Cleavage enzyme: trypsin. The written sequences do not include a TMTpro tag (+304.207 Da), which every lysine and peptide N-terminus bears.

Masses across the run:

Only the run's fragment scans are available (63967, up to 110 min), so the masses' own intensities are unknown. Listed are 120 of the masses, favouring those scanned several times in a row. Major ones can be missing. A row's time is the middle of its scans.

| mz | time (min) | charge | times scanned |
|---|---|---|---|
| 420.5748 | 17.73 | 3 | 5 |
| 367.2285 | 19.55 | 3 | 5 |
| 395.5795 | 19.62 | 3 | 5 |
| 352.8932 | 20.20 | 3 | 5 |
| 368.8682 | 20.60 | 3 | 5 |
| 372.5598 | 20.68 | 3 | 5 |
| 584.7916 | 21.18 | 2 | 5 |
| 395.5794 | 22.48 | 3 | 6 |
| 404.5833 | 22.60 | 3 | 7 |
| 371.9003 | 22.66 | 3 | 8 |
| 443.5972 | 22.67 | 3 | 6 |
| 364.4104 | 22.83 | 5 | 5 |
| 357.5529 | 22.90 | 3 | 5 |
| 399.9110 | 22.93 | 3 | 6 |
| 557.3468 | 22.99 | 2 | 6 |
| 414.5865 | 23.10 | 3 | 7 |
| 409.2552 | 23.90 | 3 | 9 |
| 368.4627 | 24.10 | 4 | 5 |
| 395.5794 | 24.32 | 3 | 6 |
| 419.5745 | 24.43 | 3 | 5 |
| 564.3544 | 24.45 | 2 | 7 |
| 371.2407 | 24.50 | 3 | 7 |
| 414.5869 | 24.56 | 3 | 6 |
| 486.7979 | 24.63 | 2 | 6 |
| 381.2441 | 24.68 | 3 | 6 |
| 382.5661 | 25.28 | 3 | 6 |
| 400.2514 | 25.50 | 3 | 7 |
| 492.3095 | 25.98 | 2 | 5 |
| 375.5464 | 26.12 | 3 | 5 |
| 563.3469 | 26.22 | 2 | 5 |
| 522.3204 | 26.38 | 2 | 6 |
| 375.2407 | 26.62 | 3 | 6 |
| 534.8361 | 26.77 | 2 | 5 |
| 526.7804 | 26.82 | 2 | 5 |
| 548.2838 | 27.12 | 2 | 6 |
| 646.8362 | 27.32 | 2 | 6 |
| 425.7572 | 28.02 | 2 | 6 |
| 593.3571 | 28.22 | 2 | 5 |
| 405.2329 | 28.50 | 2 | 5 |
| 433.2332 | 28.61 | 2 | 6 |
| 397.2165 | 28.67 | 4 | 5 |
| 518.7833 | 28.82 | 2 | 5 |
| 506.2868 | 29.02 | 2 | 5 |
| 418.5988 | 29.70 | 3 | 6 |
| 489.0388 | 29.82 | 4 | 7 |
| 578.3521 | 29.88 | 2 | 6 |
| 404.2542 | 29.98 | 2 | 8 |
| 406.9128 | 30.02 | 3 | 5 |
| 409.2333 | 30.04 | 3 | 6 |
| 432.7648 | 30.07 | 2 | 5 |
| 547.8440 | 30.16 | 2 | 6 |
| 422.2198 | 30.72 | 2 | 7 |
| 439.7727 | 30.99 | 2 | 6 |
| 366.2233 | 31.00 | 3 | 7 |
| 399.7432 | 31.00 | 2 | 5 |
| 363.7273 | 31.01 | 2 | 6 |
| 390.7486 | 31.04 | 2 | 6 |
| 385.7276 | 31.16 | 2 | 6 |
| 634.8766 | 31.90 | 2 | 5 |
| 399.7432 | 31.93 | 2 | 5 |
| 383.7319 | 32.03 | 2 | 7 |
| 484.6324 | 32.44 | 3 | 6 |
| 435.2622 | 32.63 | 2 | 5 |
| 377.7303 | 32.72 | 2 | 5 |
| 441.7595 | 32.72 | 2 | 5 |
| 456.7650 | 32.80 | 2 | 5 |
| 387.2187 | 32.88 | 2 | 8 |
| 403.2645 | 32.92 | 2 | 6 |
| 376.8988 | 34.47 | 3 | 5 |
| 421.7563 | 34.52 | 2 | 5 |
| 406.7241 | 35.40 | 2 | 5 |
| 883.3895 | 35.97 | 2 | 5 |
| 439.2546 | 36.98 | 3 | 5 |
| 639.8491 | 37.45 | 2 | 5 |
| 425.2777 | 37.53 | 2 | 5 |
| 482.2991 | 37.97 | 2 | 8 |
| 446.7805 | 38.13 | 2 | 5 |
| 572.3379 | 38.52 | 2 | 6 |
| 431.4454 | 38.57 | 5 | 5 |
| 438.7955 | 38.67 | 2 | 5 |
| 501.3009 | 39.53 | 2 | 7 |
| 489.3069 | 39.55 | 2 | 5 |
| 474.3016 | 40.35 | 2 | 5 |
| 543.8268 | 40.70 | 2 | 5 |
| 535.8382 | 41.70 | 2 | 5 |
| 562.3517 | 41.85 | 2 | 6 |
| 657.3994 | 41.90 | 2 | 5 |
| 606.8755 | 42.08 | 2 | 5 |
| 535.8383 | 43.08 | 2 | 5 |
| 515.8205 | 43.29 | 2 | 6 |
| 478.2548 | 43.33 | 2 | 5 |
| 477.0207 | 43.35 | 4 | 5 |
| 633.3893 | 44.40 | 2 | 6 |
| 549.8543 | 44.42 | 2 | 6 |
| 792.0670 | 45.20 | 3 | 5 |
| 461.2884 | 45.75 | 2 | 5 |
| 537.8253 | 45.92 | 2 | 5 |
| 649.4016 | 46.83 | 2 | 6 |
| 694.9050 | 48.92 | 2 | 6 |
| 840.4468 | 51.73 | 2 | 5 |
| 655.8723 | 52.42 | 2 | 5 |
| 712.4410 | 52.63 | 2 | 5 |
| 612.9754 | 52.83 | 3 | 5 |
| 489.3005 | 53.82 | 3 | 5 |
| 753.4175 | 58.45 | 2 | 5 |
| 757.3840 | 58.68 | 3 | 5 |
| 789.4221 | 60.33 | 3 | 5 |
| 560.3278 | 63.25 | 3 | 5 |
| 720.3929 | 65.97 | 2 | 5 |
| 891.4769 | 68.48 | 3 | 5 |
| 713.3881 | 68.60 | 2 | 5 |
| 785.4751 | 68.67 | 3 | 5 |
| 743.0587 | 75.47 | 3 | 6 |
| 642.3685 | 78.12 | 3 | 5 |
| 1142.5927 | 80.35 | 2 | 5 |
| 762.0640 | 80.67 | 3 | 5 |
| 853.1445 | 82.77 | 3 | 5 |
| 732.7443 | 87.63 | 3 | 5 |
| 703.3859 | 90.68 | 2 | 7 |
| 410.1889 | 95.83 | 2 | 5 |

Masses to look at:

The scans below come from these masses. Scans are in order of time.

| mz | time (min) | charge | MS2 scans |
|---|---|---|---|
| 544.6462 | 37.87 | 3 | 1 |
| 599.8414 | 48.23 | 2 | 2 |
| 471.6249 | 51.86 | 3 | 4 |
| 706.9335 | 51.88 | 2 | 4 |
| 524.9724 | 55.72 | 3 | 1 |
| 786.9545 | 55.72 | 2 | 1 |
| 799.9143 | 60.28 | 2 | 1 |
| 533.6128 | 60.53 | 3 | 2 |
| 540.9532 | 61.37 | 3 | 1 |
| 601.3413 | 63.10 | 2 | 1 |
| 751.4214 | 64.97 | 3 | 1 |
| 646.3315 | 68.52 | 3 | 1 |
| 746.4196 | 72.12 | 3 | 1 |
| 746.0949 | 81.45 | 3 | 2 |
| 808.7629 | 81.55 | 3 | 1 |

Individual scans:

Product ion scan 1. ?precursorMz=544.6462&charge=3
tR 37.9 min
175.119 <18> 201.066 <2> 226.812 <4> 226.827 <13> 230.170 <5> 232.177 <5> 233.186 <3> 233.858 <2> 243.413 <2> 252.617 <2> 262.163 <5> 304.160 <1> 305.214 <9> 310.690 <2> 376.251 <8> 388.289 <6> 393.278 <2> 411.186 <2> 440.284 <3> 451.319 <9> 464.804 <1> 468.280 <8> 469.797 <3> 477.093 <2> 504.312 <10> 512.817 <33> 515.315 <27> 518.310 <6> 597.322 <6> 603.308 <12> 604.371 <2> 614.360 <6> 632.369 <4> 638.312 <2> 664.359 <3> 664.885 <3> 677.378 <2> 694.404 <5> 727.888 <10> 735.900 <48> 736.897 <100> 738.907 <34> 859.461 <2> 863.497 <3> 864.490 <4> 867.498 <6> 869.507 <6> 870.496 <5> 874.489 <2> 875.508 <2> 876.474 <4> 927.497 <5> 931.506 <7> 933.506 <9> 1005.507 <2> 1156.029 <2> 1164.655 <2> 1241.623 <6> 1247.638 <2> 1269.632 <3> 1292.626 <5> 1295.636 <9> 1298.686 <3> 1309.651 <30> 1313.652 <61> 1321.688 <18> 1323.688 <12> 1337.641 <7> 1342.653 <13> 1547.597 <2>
Suggested sequence: YEKPTTER 0.80; alternatively another sequence or form 0.20
Fragment assignments: 515.315 = b3 2+, 175.119 = y1, 603.308 = y5, 305.214 = intact tag, 468.280 = b1, 614.360 = b5 2+, 518.310 = y6 2+, 597.322 = b2, 664.885 = b6 2+, 440.284 = a1, 1164.655 = y7, 304.160 = y2

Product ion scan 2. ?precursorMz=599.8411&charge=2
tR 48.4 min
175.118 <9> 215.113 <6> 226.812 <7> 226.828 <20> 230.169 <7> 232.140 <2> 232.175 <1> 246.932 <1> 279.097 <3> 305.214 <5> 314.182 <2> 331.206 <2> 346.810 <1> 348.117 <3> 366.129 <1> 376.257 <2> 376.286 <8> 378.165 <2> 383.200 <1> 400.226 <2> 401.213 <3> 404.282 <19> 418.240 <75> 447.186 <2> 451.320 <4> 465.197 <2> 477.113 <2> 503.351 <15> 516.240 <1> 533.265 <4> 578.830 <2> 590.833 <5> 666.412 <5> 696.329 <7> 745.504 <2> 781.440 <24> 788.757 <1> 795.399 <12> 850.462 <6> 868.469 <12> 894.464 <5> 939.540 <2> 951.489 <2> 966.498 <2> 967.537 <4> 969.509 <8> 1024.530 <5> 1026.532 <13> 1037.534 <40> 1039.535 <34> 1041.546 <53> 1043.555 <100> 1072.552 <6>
Suggested sequence: VVYDSVGR 0.99
Fragment assignments: 418.240 = y4, 781.440 = b4, 404.282 = b1, 503.351 = b2, 868.469 = b5, 795.399 = y7, 175.118 = y1, 376.286 = a1, 696.329 = y6, 850.462 = b5-H2O, 215.113 = y2-NH3, 590.833 = precursor-H2O 2+, 666.412 = b3, 305.214 = intact tag, 967.537 = b6, 533.265 = y5, 348.117 = internal YDS-H2O, 401.213 = y4-NH3, 232.140 = y2, 465.197 = internal VYDS, 378.165 = internal VYD, 331.206 = y3, 314.182 = y3-NH3, 400.226 = y4-H2O, 939.540 = a6, 516.240 = y5-NH3, 366.129 = internal YDS

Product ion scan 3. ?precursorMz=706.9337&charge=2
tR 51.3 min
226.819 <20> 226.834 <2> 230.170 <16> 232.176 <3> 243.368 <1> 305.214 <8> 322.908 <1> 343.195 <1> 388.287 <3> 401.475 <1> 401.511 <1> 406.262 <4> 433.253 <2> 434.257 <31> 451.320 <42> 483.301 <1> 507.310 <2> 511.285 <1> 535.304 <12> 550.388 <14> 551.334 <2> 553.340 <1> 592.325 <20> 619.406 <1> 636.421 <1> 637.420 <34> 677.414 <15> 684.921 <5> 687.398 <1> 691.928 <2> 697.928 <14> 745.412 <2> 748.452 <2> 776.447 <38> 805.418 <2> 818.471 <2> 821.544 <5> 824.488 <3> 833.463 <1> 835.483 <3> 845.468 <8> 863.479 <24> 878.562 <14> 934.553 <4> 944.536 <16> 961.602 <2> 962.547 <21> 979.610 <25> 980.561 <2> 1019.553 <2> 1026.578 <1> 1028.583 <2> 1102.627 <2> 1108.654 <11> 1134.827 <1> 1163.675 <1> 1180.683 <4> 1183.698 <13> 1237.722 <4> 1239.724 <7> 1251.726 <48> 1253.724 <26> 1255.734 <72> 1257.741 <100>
Suggested sequence: ETGIASVK 0.99
Fragment assignments: 451.320 = y1, 776.447 = b5, 637.420 = y3, 434.257 = b1, 979.610 = y7, 863.479 = b6, 962.547 = b7, 592.325 = b3, 944.536 = b7-H2O, 550.388 = y2, 697.928 = precursor-H2O 2+, 878.562 = y6, 535.304 = b2, 305.214 = intact tag, 845.468 = b6-H2O, 821.544 = y5, 406.262 = a1, 934.553 = a7, 835.483 = a6, 961.602 = y7-H2O, 748.452 = a5, 507.310 = a2, 343.195 = internal TGIA, 687.398 = b4-H2O, 619.406 = y3-H2O

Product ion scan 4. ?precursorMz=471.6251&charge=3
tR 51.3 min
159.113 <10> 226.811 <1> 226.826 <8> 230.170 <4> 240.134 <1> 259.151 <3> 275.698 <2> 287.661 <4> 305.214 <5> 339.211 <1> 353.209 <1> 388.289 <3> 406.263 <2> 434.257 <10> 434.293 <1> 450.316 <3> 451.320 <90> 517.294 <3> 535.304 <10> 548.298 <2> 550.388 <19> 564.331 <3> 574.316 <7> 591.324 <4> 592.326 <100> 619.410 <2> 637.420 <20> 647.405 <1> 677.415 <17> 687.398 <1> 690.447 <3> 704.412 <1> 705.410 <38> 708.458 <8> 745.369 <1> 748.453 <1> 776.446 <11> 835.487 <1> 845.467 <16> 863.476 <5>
Same neutral mass as scan 3, in a different charge state and at about the same time. Recurring here: scan 3's b1, b2, b3, b5, b6, y1, y2 and y3.
Suggested sequence: ETGIASVK 0.99
Fragment assignments: 592.326 = b3, 451.320 = y1, 705.410 = b4, 637.420 = y3, 550.388 = y2, 677.415 = a4, 845.467 = b6-H2O, 776.446 = b5, 434.257 = b1, 535.304 = b2, 708.458 = y4, 574.316 = b3-H2O, 863.476 = b6, 305.214 = intact tag, 517.294 = b2-H2O, 564.331 = a3, 690.447 = y4-H2O, 406.263 = a1, 275.698 = y2 2+, 619.410 = y3-H2O, 835.487 = a6, 748.453 = a5, 687.398 = b4-H2O, 434.293 = y1-NH3

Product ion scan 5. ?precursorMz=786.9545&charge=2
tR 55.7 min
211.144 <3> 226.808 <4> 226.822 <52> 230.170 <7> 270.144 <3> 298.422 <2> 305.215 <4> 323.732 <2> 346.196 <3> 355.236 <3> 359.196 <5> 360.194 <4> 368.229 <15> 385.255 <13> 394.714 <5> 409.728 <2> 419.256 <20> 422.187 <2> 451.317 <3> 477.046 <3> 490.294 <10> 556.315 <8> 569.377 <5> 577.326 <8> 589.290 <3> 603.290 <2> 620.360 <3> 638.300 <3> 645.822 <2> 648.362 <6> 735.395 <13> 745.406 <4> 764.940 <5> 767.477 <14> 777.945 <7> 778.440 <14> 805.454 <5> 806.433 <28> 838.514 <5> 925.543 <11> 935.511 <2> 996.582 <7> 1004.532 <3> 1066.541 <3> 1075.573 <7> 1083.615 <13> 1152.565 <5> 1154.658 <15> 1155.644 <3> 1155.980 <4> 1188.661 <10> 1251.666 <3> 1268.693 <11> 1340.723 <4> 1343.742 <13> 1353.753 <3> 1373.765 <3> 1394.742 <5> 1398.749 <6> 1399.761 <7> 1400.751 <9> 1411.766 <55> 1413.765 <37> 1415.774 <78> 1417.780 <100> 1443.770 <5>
Suggested sequence: NASASAPTALPLR 0.99
Fragment assignments: 806.433 = b6, 419.256 = b1, 1154.658 = y12, 368.229 = y3-NH3, 778.440 = precursor-NH3 2+, 767.477 = y7, 735.395 = b5, 385.255 = y3, 1083.615 = y11, 925.543 = y9, 490.294 = b2, 1188.661 = b10, 577.326 = b3, 996.582 = y10, 1075.573 = b9, 777.945 = precursor-H2O 2+, 648.362 = b4, 569.377 = y5, 838.514 = y8, 305.215 = intact tag, 1004.532 = b8, 270.144 = internal APT

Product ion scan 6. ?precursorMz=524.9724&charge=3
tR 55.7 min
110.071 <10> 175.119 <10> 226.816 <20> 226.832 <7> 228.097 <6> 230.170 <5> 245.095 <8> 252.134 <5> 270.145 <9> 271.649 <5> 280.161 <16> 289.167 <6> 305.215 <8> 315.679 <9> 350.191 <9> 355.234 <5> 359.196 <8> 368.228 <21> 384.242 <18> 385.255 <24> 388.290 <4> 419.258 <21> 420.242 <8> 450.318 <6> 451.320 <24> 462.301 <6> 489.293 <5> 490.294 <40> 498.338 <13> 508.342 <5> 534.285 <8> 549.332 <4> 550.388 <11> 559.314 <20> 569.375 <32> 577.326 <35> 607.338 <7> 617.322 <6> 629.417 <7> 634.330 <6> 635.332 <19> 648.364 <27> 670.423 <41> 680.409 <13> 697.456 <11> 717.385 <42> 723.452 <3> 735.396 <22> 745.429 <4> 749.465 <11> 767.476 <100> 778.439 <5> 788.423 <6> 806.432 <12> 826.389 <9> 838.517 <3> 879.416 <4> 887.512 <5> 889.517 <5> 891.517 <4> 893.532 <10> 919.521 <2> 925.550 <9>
Same neutral mass as scan 5, in a different charge state and at about the same time. Shared peaks include that scan's b4, b5, b6, y3, y5, y7, y8 and y9.
Suggested sequence: NASASAPTALPLR 0.99
Fragment assignments: 767.476 = y7, 717.385 = b5-H2O, 670.423 = y6, 490.294 = b2, 577.326 = b3, 569.375 = y5, 648.364 = b4, 385.255 = y3, 735.396 = b5, 368.228 = y3-NH3, 419.258 = b1, 559.314 = b3-H2O, 384.242 = y7 2+, 498.338 = y4, 806.432 = b6, 749.465 = y7-H2O, 175.119 = y1, 925.550 = y9, 270.145 = internal APT, 305.215 = intact tag, 462.301 = a2, 788.423 = b6-H2O, 778.439 = a6, 252.134 = internal APT-H2O, 549.332 = a3, 838.517 = y8

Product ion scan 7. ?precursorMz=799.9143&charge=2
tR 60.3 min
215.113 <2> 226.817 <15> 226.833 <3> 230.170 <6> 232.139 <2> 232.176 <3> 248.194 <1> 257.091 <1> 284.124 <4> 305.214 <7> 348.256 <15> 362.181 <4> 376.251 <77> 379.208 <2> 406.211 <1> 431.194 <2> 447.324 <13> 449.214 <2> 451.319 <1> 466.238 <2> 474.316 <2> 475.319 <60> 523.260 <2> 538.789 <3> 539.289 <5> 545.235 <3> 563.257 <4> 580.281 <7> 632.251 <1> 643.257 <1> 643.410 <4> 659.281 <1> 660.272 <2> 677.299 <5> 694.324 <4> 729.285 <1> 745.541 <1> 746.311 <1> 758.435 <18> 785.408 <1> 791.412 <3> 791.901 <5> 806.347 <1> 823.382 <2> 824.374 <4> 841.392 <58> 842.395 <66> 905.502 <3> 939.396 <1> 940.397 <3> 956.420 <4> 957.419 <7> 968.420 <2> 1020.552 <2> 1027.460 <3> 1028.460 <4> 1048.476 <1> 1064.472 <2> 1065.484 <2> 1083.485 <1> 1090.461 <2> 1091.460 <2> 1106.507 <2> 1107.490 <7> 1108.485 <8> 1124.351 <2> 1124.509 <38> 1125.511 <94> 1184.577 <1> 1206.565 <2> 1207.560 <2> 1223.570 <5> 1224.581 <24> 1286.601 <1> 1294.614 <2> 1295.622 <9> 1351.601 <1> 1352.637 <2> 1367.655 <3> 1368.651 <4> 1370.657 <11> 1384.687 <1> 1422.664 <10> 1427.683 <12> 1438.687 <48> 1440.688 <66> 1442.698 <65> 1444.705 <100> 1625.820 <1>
Suggested sequence: AVPADFNGGSFGR 0.99
Fragment assignments: 376.251 = b1, 475.319 = b2, 841.392 = y8, 1124.509 = y11, 758.435 = b5, 348.256 = a1, 447.324 = a2, 1108.485 = y11-NH3 iso1, 580.281 = y6, 1107.490 = y11-NH3, 305.214 = intact tag, 1223.570 = y12, 677.299 = y7-NH3, 563.257 = y6-NH3, 284.124 = internal PAD, 956.420 = y9, 824.374 = y8-NH3, 643.410 = b4, 1028.460 = y10 iso1, 694.324 = y7, 362.181 = y3-NH3, 1027.460 = y10, 545.235 = internal PADFN, 905.502 = b6, 232.139 = y2, 379.208 = y3, 523.260 = y5, 215.113 = y2-NH3, 823.382 = y8-H2O, 466.238 = y4, 431.194 = internal PADF, 1106.507 = y11-H2O, 449.214 = y4-NH3, 939.396 = y9-NH3

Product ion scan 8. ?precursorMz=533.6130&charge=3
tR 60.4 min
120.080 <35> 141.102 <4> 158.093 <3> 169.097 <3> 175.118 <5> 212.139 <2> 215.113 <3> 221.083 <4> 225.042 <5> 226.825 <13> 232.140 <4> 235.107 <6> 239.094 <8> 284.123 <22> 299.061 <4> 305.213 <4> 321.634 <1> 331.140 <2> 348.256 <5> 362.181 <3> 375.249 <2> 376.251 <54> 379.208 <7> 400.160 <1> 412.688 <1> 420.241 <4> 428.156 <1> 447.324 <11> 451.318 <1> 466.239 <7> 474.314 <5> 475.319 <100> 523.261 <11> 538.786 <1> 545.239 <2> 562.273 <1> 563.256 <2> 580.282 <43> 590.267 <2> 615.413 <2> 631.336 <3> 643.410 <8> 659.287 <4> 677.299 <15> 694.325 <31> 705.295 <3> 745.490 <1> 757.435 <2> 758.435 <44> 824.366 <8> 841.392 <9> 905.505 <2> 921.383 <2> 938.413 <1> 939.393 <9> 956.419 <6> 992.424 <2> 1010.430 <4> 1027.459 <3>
The same neutral mass as scan 7, at another charge and at about the same time. Shared peaks include that scan's y3, y4, y5, y6, y7, y8, y9 and y10.
Suggested sequence: AVPADFNGGSFGR 0.99
Fragment assignments: 475.319 = b2, 376.251 = b1, 758.435 = b5, 580.282 = y6, 120.080 = immonium F, 694.325 = y7, 284.123 = internal PAD, 677.299 = y7-NH3, 523.261 = y5, 447.324 = a2, 939.393 = y9-NH3, 841.392 = y8, 824.366 = y8-NH3, 643.410 = b4, 466.239 = y4, 379.208 = y3, 956.419 = y9, 235.107 = internal SF, 175.118 = y1, 348.256 = a1, 141.102 = internal PA-CO, 1010.430 = y10-NH3, 232.140 = y2, 305.213 = intact tag, 169.097 = internal PA, 158.093 = y1-NH3, 362.181 = y3-NH3, 1027.459 = y10, 215.113 = y2-NH3, 905.505 = b6, 615.413 = a4, 563.256 = y6-NH3, 938.413 = y9-H2O, 562.273 = y6-H2O, 412.688 = y8-NH3 2+

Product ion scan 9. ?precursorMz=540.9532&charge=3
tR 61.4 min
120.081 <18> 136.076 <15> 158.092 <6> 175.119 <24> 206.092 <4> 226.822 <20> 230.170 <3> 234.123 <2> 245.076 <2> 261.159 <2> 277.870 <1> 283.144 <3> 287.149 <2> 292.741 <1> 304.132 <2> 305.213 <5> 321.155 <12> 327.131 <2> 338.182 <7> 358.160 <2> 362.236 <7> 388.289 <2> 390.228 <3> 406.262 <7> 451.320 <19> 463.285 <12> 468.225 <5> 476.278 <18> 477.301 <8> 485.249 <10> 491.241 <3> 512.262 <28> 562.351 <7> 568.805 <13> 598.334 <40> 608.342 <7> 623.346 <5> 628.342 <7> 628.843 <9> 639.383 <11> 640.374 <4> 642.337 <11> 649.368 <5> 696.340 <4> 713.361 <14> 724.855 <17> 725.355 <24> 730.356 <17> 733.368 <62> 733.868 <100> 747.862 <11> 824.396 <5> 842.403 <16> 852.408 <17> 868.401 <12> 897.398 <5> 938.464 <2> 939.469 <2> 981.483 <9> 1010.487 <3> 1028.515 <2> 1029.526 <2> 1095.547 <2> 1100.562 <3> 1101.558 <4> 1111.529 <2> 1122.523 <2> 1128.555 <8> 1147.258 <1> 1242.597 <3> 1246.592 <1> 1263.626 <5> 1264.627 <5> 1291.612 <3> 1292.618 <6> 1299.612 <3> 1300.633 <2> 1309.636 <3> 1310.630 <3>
Suggested sequence: GNFREDLFYR 0.99
Fragment assignments: 598.334 = y4, 512.262 = b6 2+, 175.119 = y1, 476.278 = b2, 120.081 = immonium F, 842.403 = y6, 136.076 = immonium Y, 713.361 = y5, 568.805 = b7 2+, 321.155 = y2-NH3, 642.337 = b8 2+, 485.249 = y3, 981.483 = y7-NH3, 1128.555 = y8-NH3, 338.182 = y2, 362.236 = b1, 158.092 = y1-NH3, 623.346 = b3, 468.225 = y3-NH3, 305.213 = intact tag, 824.396 = y6-H2O, 696.340 = y5-NH3, 390.228 = b4 2+, 491.241 = y7-NH3 2+, 1242.597 = y9-NH3, 358.160 = internal EDL

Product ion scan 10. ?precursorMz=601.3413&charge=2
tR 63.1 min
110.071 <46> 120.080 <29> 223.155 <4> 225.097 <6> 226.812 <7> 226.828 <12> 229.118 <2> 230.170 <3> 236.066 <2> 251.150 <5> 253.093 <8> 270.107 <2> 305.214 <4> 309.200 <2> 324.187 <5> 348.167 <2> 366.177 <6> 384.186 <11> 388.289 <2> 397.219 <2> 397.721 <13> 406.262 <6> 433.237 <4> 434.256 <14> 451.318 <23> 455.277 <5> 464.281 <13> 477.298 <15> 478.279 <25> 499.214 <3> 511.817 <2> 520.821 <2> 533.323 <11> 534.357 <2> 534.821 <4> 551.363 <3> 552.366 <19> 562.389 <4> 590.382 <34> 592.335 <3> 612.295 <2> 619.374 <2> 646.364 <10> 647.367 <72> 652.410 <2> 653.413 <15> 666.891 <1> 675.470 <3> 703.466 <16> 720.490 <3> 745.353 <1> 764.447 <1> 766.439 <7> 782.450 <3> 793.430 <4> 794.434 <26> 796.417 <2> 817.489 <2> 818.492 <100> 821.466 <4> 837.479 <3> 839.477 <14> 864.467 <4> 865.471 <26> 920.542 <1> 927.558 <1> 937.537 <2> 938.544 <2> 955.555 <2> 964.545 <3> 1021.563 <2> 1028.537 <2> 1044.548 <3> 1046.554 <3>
Suggested sequence: TALIDHLD 0.99
Fragment assignments: 818.492 = b5, 110.071 = immonium H, 590.382 = b3, 478.279 = b6 2+, 703.466 = b4, 477.298 = b2, 384.186 = y3, 406.262 = b1, 366.177 = y3-H2O, 305.214 = intact tag, 562.389 = a3, 534.821 = b7 2+, 499.214 = y4, 592.335 = precursor-H2O 2+, 675.470 = a4, 229.118 = y2-H2O, 955.555 = b6, 612.295 = y5, 937.537 = b6-H2O, 796.417 = y7, 927.558 = a6

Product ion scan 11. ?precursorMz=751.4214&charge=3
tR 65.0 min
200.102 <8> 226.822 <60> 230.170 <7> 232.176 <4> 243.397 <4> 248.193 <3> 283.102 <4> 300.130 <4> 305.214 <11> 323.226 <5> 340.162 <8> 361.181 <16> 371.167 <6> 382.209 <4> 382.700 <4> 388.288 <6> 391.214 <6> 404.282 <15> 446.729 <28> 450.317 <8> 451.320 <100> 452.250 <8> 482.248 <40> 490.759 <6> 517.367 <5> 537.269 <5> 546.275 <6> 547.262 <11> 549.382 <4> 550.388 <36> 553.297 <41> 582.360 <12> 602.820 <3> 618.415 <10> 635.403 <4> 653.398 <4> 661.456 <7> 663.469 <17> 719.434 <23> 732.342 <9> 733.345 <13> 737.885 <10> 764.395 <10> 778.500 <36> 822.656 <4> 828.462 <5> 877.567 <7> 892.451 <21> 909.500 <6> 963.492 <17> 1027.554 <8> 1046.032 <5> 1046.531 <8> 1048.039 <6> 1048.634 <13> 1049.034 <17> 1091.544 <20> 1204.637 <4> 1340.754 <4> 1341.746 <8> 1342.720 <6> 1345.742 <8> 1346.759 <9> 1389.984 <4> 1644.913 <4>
Suggested sequence: M(+15.99)TPGGQAQIGNVDLVK 0.99
Fragment assignments: 451.320 = y1, 553.297 = b2, 550.388 = y2, 778.500 = y4, 892.451 = b6, 1091.544 = b8, 663.469 = y3, 963.492 = b7, 1048.634 = y7, 305.214 = intact tag, 764.395 = b5, 340.162 = internal PGGQ, 200.102 = internal QA, 1027.554 = b8-CH4SO, 452.250 = b1, 877.567 = y5, 1204.637 = b9

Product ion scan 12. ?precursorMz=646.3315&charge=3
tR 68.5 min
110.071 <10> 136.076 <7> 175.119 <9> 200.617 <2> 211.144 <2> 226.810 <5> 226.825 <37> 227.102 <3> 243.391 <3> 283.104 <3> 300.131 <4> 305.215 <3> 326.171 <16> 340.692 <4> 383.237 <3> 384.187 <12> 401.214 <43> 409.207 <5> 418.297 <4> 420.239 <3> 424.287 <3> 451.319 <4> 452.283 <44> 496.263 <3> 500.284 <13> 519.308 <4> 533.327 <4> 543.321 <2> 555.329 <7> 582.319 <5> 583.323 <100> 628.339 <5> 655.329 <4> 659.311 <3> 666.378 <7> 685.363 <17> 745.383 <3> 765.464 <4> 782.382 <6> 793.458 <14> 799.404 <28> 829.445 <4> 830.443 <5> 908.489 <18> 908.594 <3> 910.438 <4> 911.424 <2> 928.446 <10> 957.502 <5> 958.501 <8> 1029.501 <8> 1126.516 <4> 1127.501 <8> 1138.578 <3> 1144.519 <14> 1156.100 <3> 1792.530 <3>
Suggested sequence: FMPLDTENGQVPER 0.99
Fragment assignments: 583.323 = b2, 452.283 = b1, 401.214 = y3, 799.404 = y7, 908.489 = b5, 685.363 = y6, 326.171 = internal PLD, 1144.519 = y10, 793.458 = b4, 500.284 = y4, 384.187 = y3-NH3, 928.446 = y8, 175.119 = y1, 1029.501 = y9, 1127.501 = y10-NH3, 555.329 = a2, 782.382 = y7-NH3, 628.339 = y5, 300.131 = internal NGQ, 910.438 = y8-H2O, 765.464 = a4, 1126.516 = y10-H2O, 1138.578 = b7, 305.215 = intact tag, 424.287 = a1, 227.102 = internal PE, 911.424 = y8-NH3, 211.144 = internal PL

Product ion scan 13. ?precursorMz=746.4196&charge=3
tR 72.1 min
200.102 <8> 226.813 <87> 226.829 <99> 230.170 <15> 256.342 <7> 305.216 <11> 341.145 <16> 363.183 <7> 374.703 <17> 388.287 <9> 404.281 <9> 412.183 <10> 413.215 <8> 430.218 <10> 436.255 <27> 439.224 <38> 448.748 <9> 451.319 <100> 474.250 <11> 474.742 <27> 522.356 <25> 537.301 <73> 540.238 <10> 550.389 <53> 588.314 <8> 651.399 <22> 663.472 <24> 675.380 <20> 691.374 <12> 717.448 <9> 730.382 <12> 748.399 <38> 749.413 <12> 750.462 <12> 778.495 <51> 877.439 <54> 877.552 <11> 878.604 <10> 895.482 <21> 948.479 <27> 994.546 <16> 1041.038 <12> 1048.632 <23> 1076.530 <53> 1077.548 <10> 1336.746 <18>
Compared with scan 11, this peptide measures about 15.01 Da lighter. The peaks in common include scan 11's y1, y2, y3, y4 and y7. Moved by the same mass: scan 11's b6 to 877.439, b7 to 948.479, b8 to 1076.530.
Suggested sequence: MTPGGQ(+0.98)AQIGNVDLVK 0.99
Fragment assignments: 451.319 = y1, 537.301 = b2, 877.439 = b6, 550.389 = y2, 1076.530 = b8, 778.495 = y4, 748.399 = b5, 436.255 = b1, 948.479 = b7, 663.472 = y3, 1048.632 = y7, 341.145 = internal PGGQ(+0.98), 691.374 = b4, 730.382 = b5-H2O, 305.216 = intact tag, 540.238 = internal PGGQ(+0.98)AQ, 412.183 = internal PGGQ(+0.98)A, 200.102 = internal AQ, 413.215 = internal QIGN

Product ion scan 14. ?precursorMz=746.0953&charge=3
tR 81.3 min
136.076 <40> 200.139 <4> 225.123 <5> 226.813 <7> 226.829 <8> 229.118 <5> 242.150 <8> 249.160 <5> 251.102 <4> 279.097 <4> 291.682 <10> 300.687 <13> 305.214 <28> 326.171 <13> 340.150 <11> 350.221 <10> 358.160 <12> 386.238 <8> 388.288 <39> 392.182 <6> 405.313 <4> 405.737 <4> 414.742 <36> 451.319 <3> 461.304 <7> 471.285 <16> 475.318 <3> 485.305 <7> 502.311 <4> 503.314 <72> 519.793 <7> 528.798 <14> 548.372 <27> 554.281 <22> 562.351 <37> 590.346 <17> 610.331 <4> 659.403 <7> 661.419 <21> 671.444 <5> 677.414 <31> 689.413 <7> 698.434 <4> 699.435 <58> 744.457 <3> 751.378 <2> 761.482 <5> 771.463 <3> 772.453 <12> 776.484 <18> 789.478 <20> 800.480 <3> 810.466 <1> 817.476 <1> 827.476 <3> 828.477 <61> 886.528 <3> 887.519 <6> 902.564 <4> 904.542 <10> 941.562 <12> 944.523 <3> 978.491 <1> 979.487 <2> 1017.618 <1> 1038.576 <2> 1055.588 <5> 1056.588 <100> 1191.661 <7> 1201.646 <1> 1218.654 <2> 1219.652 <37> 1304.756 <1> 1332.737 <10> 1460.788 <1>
Suggested sequence: PTPVELDYIQVEKP 0.99
Fragment assignments: 1056.588 = b7, 503.314 = b2, 828.477 = b5, 699.435 = b4, 136.076 = immonium Y, 562.351 = internal EK, 1219.652 = b8, 677.414 = y3, 305.214 = intact tag, 548.372 = y2, 554.281 = internal PVELD, 661.419 = internal VEK, 789.478 = internal QVEK, 776.484 = y4, 326.171 = internal PVE, 358.160 = internal ELD, 941.562 = b6, 340.150 = internal ELD-H2O, 904.542 = y5, 1332.737 = b9, 242.150 = internal IQ, 485.305 = b2-H2O, 1191.661 = a8, 659.403 = y3-H2O, 887.519 = y5-NH3, 392.182 = internal LDY, 229.118 = internal VE, 671.444 = a4, 251.102 = internal DY-CO, 279.097 = internal DY, 475.318 = a2, 886.528 = y5-H2O, 800.480 = a5, 1038.576 = b7-H2O, 810.466 = b5-H2O, 1460.788 = b10, 1201.646 = b8-H2O, 1017.618 = y6

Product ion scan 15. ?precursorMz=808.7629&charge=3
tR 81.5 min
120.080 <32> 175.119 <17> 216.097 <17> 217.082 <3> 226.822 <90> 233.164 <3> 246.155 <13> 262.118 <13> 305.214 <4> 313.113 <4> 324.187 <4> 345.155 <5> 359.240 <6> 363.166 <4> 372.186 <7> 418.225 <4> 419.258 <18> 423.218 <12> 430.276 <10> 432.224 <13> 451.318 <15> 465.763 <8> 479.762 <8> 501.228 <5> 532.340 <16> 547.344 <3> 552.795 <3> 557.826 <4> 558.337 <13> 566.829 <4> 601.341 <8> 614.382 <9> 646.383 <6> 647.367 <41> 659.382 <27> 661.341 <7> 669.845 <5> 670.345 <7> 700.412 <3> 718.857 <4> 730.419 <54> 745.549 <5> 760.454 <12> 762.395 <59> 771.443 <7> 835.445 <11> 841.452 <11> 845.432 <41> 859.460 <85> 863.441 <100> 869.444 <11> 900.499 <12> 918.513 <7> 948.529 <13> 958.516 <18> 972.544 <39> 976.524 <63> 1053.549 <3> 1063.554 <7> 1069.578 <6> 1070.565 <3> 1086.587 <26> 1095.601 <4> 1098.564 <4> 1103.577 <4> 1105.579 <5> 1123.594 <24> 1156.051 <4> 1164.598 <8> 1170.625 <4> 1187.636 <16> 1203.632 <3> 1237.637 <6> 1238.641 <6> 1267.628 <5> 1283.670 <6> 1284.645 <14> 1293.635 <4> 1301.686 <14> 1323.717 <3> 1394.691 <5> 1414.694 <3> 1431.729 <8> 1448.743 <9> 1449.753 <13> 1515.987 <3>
Suggested sequence: NLDDTIFNTNIEATQAIAR 0.99
Fragment assignments: 863.441 = b5, 859.460 = y8, 976.524 = b6, 762.395 = b4, 730.419 = y7, 845.432 = b5-H2O, 647.367 = b3, 972.544 = y9, 120.080 = immonium F, 659.382 = y6, 1086.587 = y10, 1123.594 = b7, 958.516 = b6-H2O, 419.258 = b1, 175.119 = y1, 216.097 = internal NT, 532.340 = b2, 1187.636 = y11, 1284.645 = y12-NH3, 1301.686 = y12, 558.337 = y5, 246.155 = y2, 948.529 = a6, 262.118 = internal FN, 1449.753 = y13 iso1, 841.452 = y8-H2O, 835.445 = a5, 430.276 = y4, 1448.743 = y13, 1431.729 = y13-NH3, 372.186 = internal ATQA, 1238.641 = b8 iso1, 359.240 = y3, 1237.637 = b8, 1283.670 = y12-H2O, 345.155 = internal FNT-H2O, 1105.579 = b7-H2O, 305.214 = intact tag, 363.166 = internal FNT, 1095.601 = a7, 217.082 = internal DT

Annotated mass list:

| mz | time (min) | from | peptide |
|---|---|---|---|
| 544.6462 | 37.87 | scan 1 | YEKPTTER (uncertain) |
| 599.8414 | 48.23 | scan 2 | VVYDSVGR |
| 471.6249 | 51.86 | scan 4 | ETGIASVK |
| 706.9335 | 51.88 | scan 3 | ETGIASVK |
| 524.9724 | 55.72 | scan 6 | NASASAPTALPLR |
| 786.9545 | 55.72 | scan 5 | NASASAPTALPLR |
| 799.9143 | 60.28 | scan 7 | AVPADFNGGSFGR |
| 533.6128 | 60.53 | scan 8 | AVPADFNGGSFGR |
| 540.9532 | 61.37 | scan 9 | GNFREDLFYR |
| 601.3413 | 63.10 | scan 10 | TALIDHLD |
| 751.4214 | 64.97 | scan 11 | M(+15.99)TPGGQAQIGNVDLVK |
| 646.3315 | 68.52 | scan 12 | FMPLDTENGQVPER |
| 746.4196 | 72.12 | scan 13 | MTPGGQ(+0.98)AQIGNVDLVK |
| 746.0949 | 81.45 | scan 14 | PTPVELDYIQVEKP |
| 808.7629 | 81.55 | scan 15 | NLDDTIFNTNIEATQAIAR |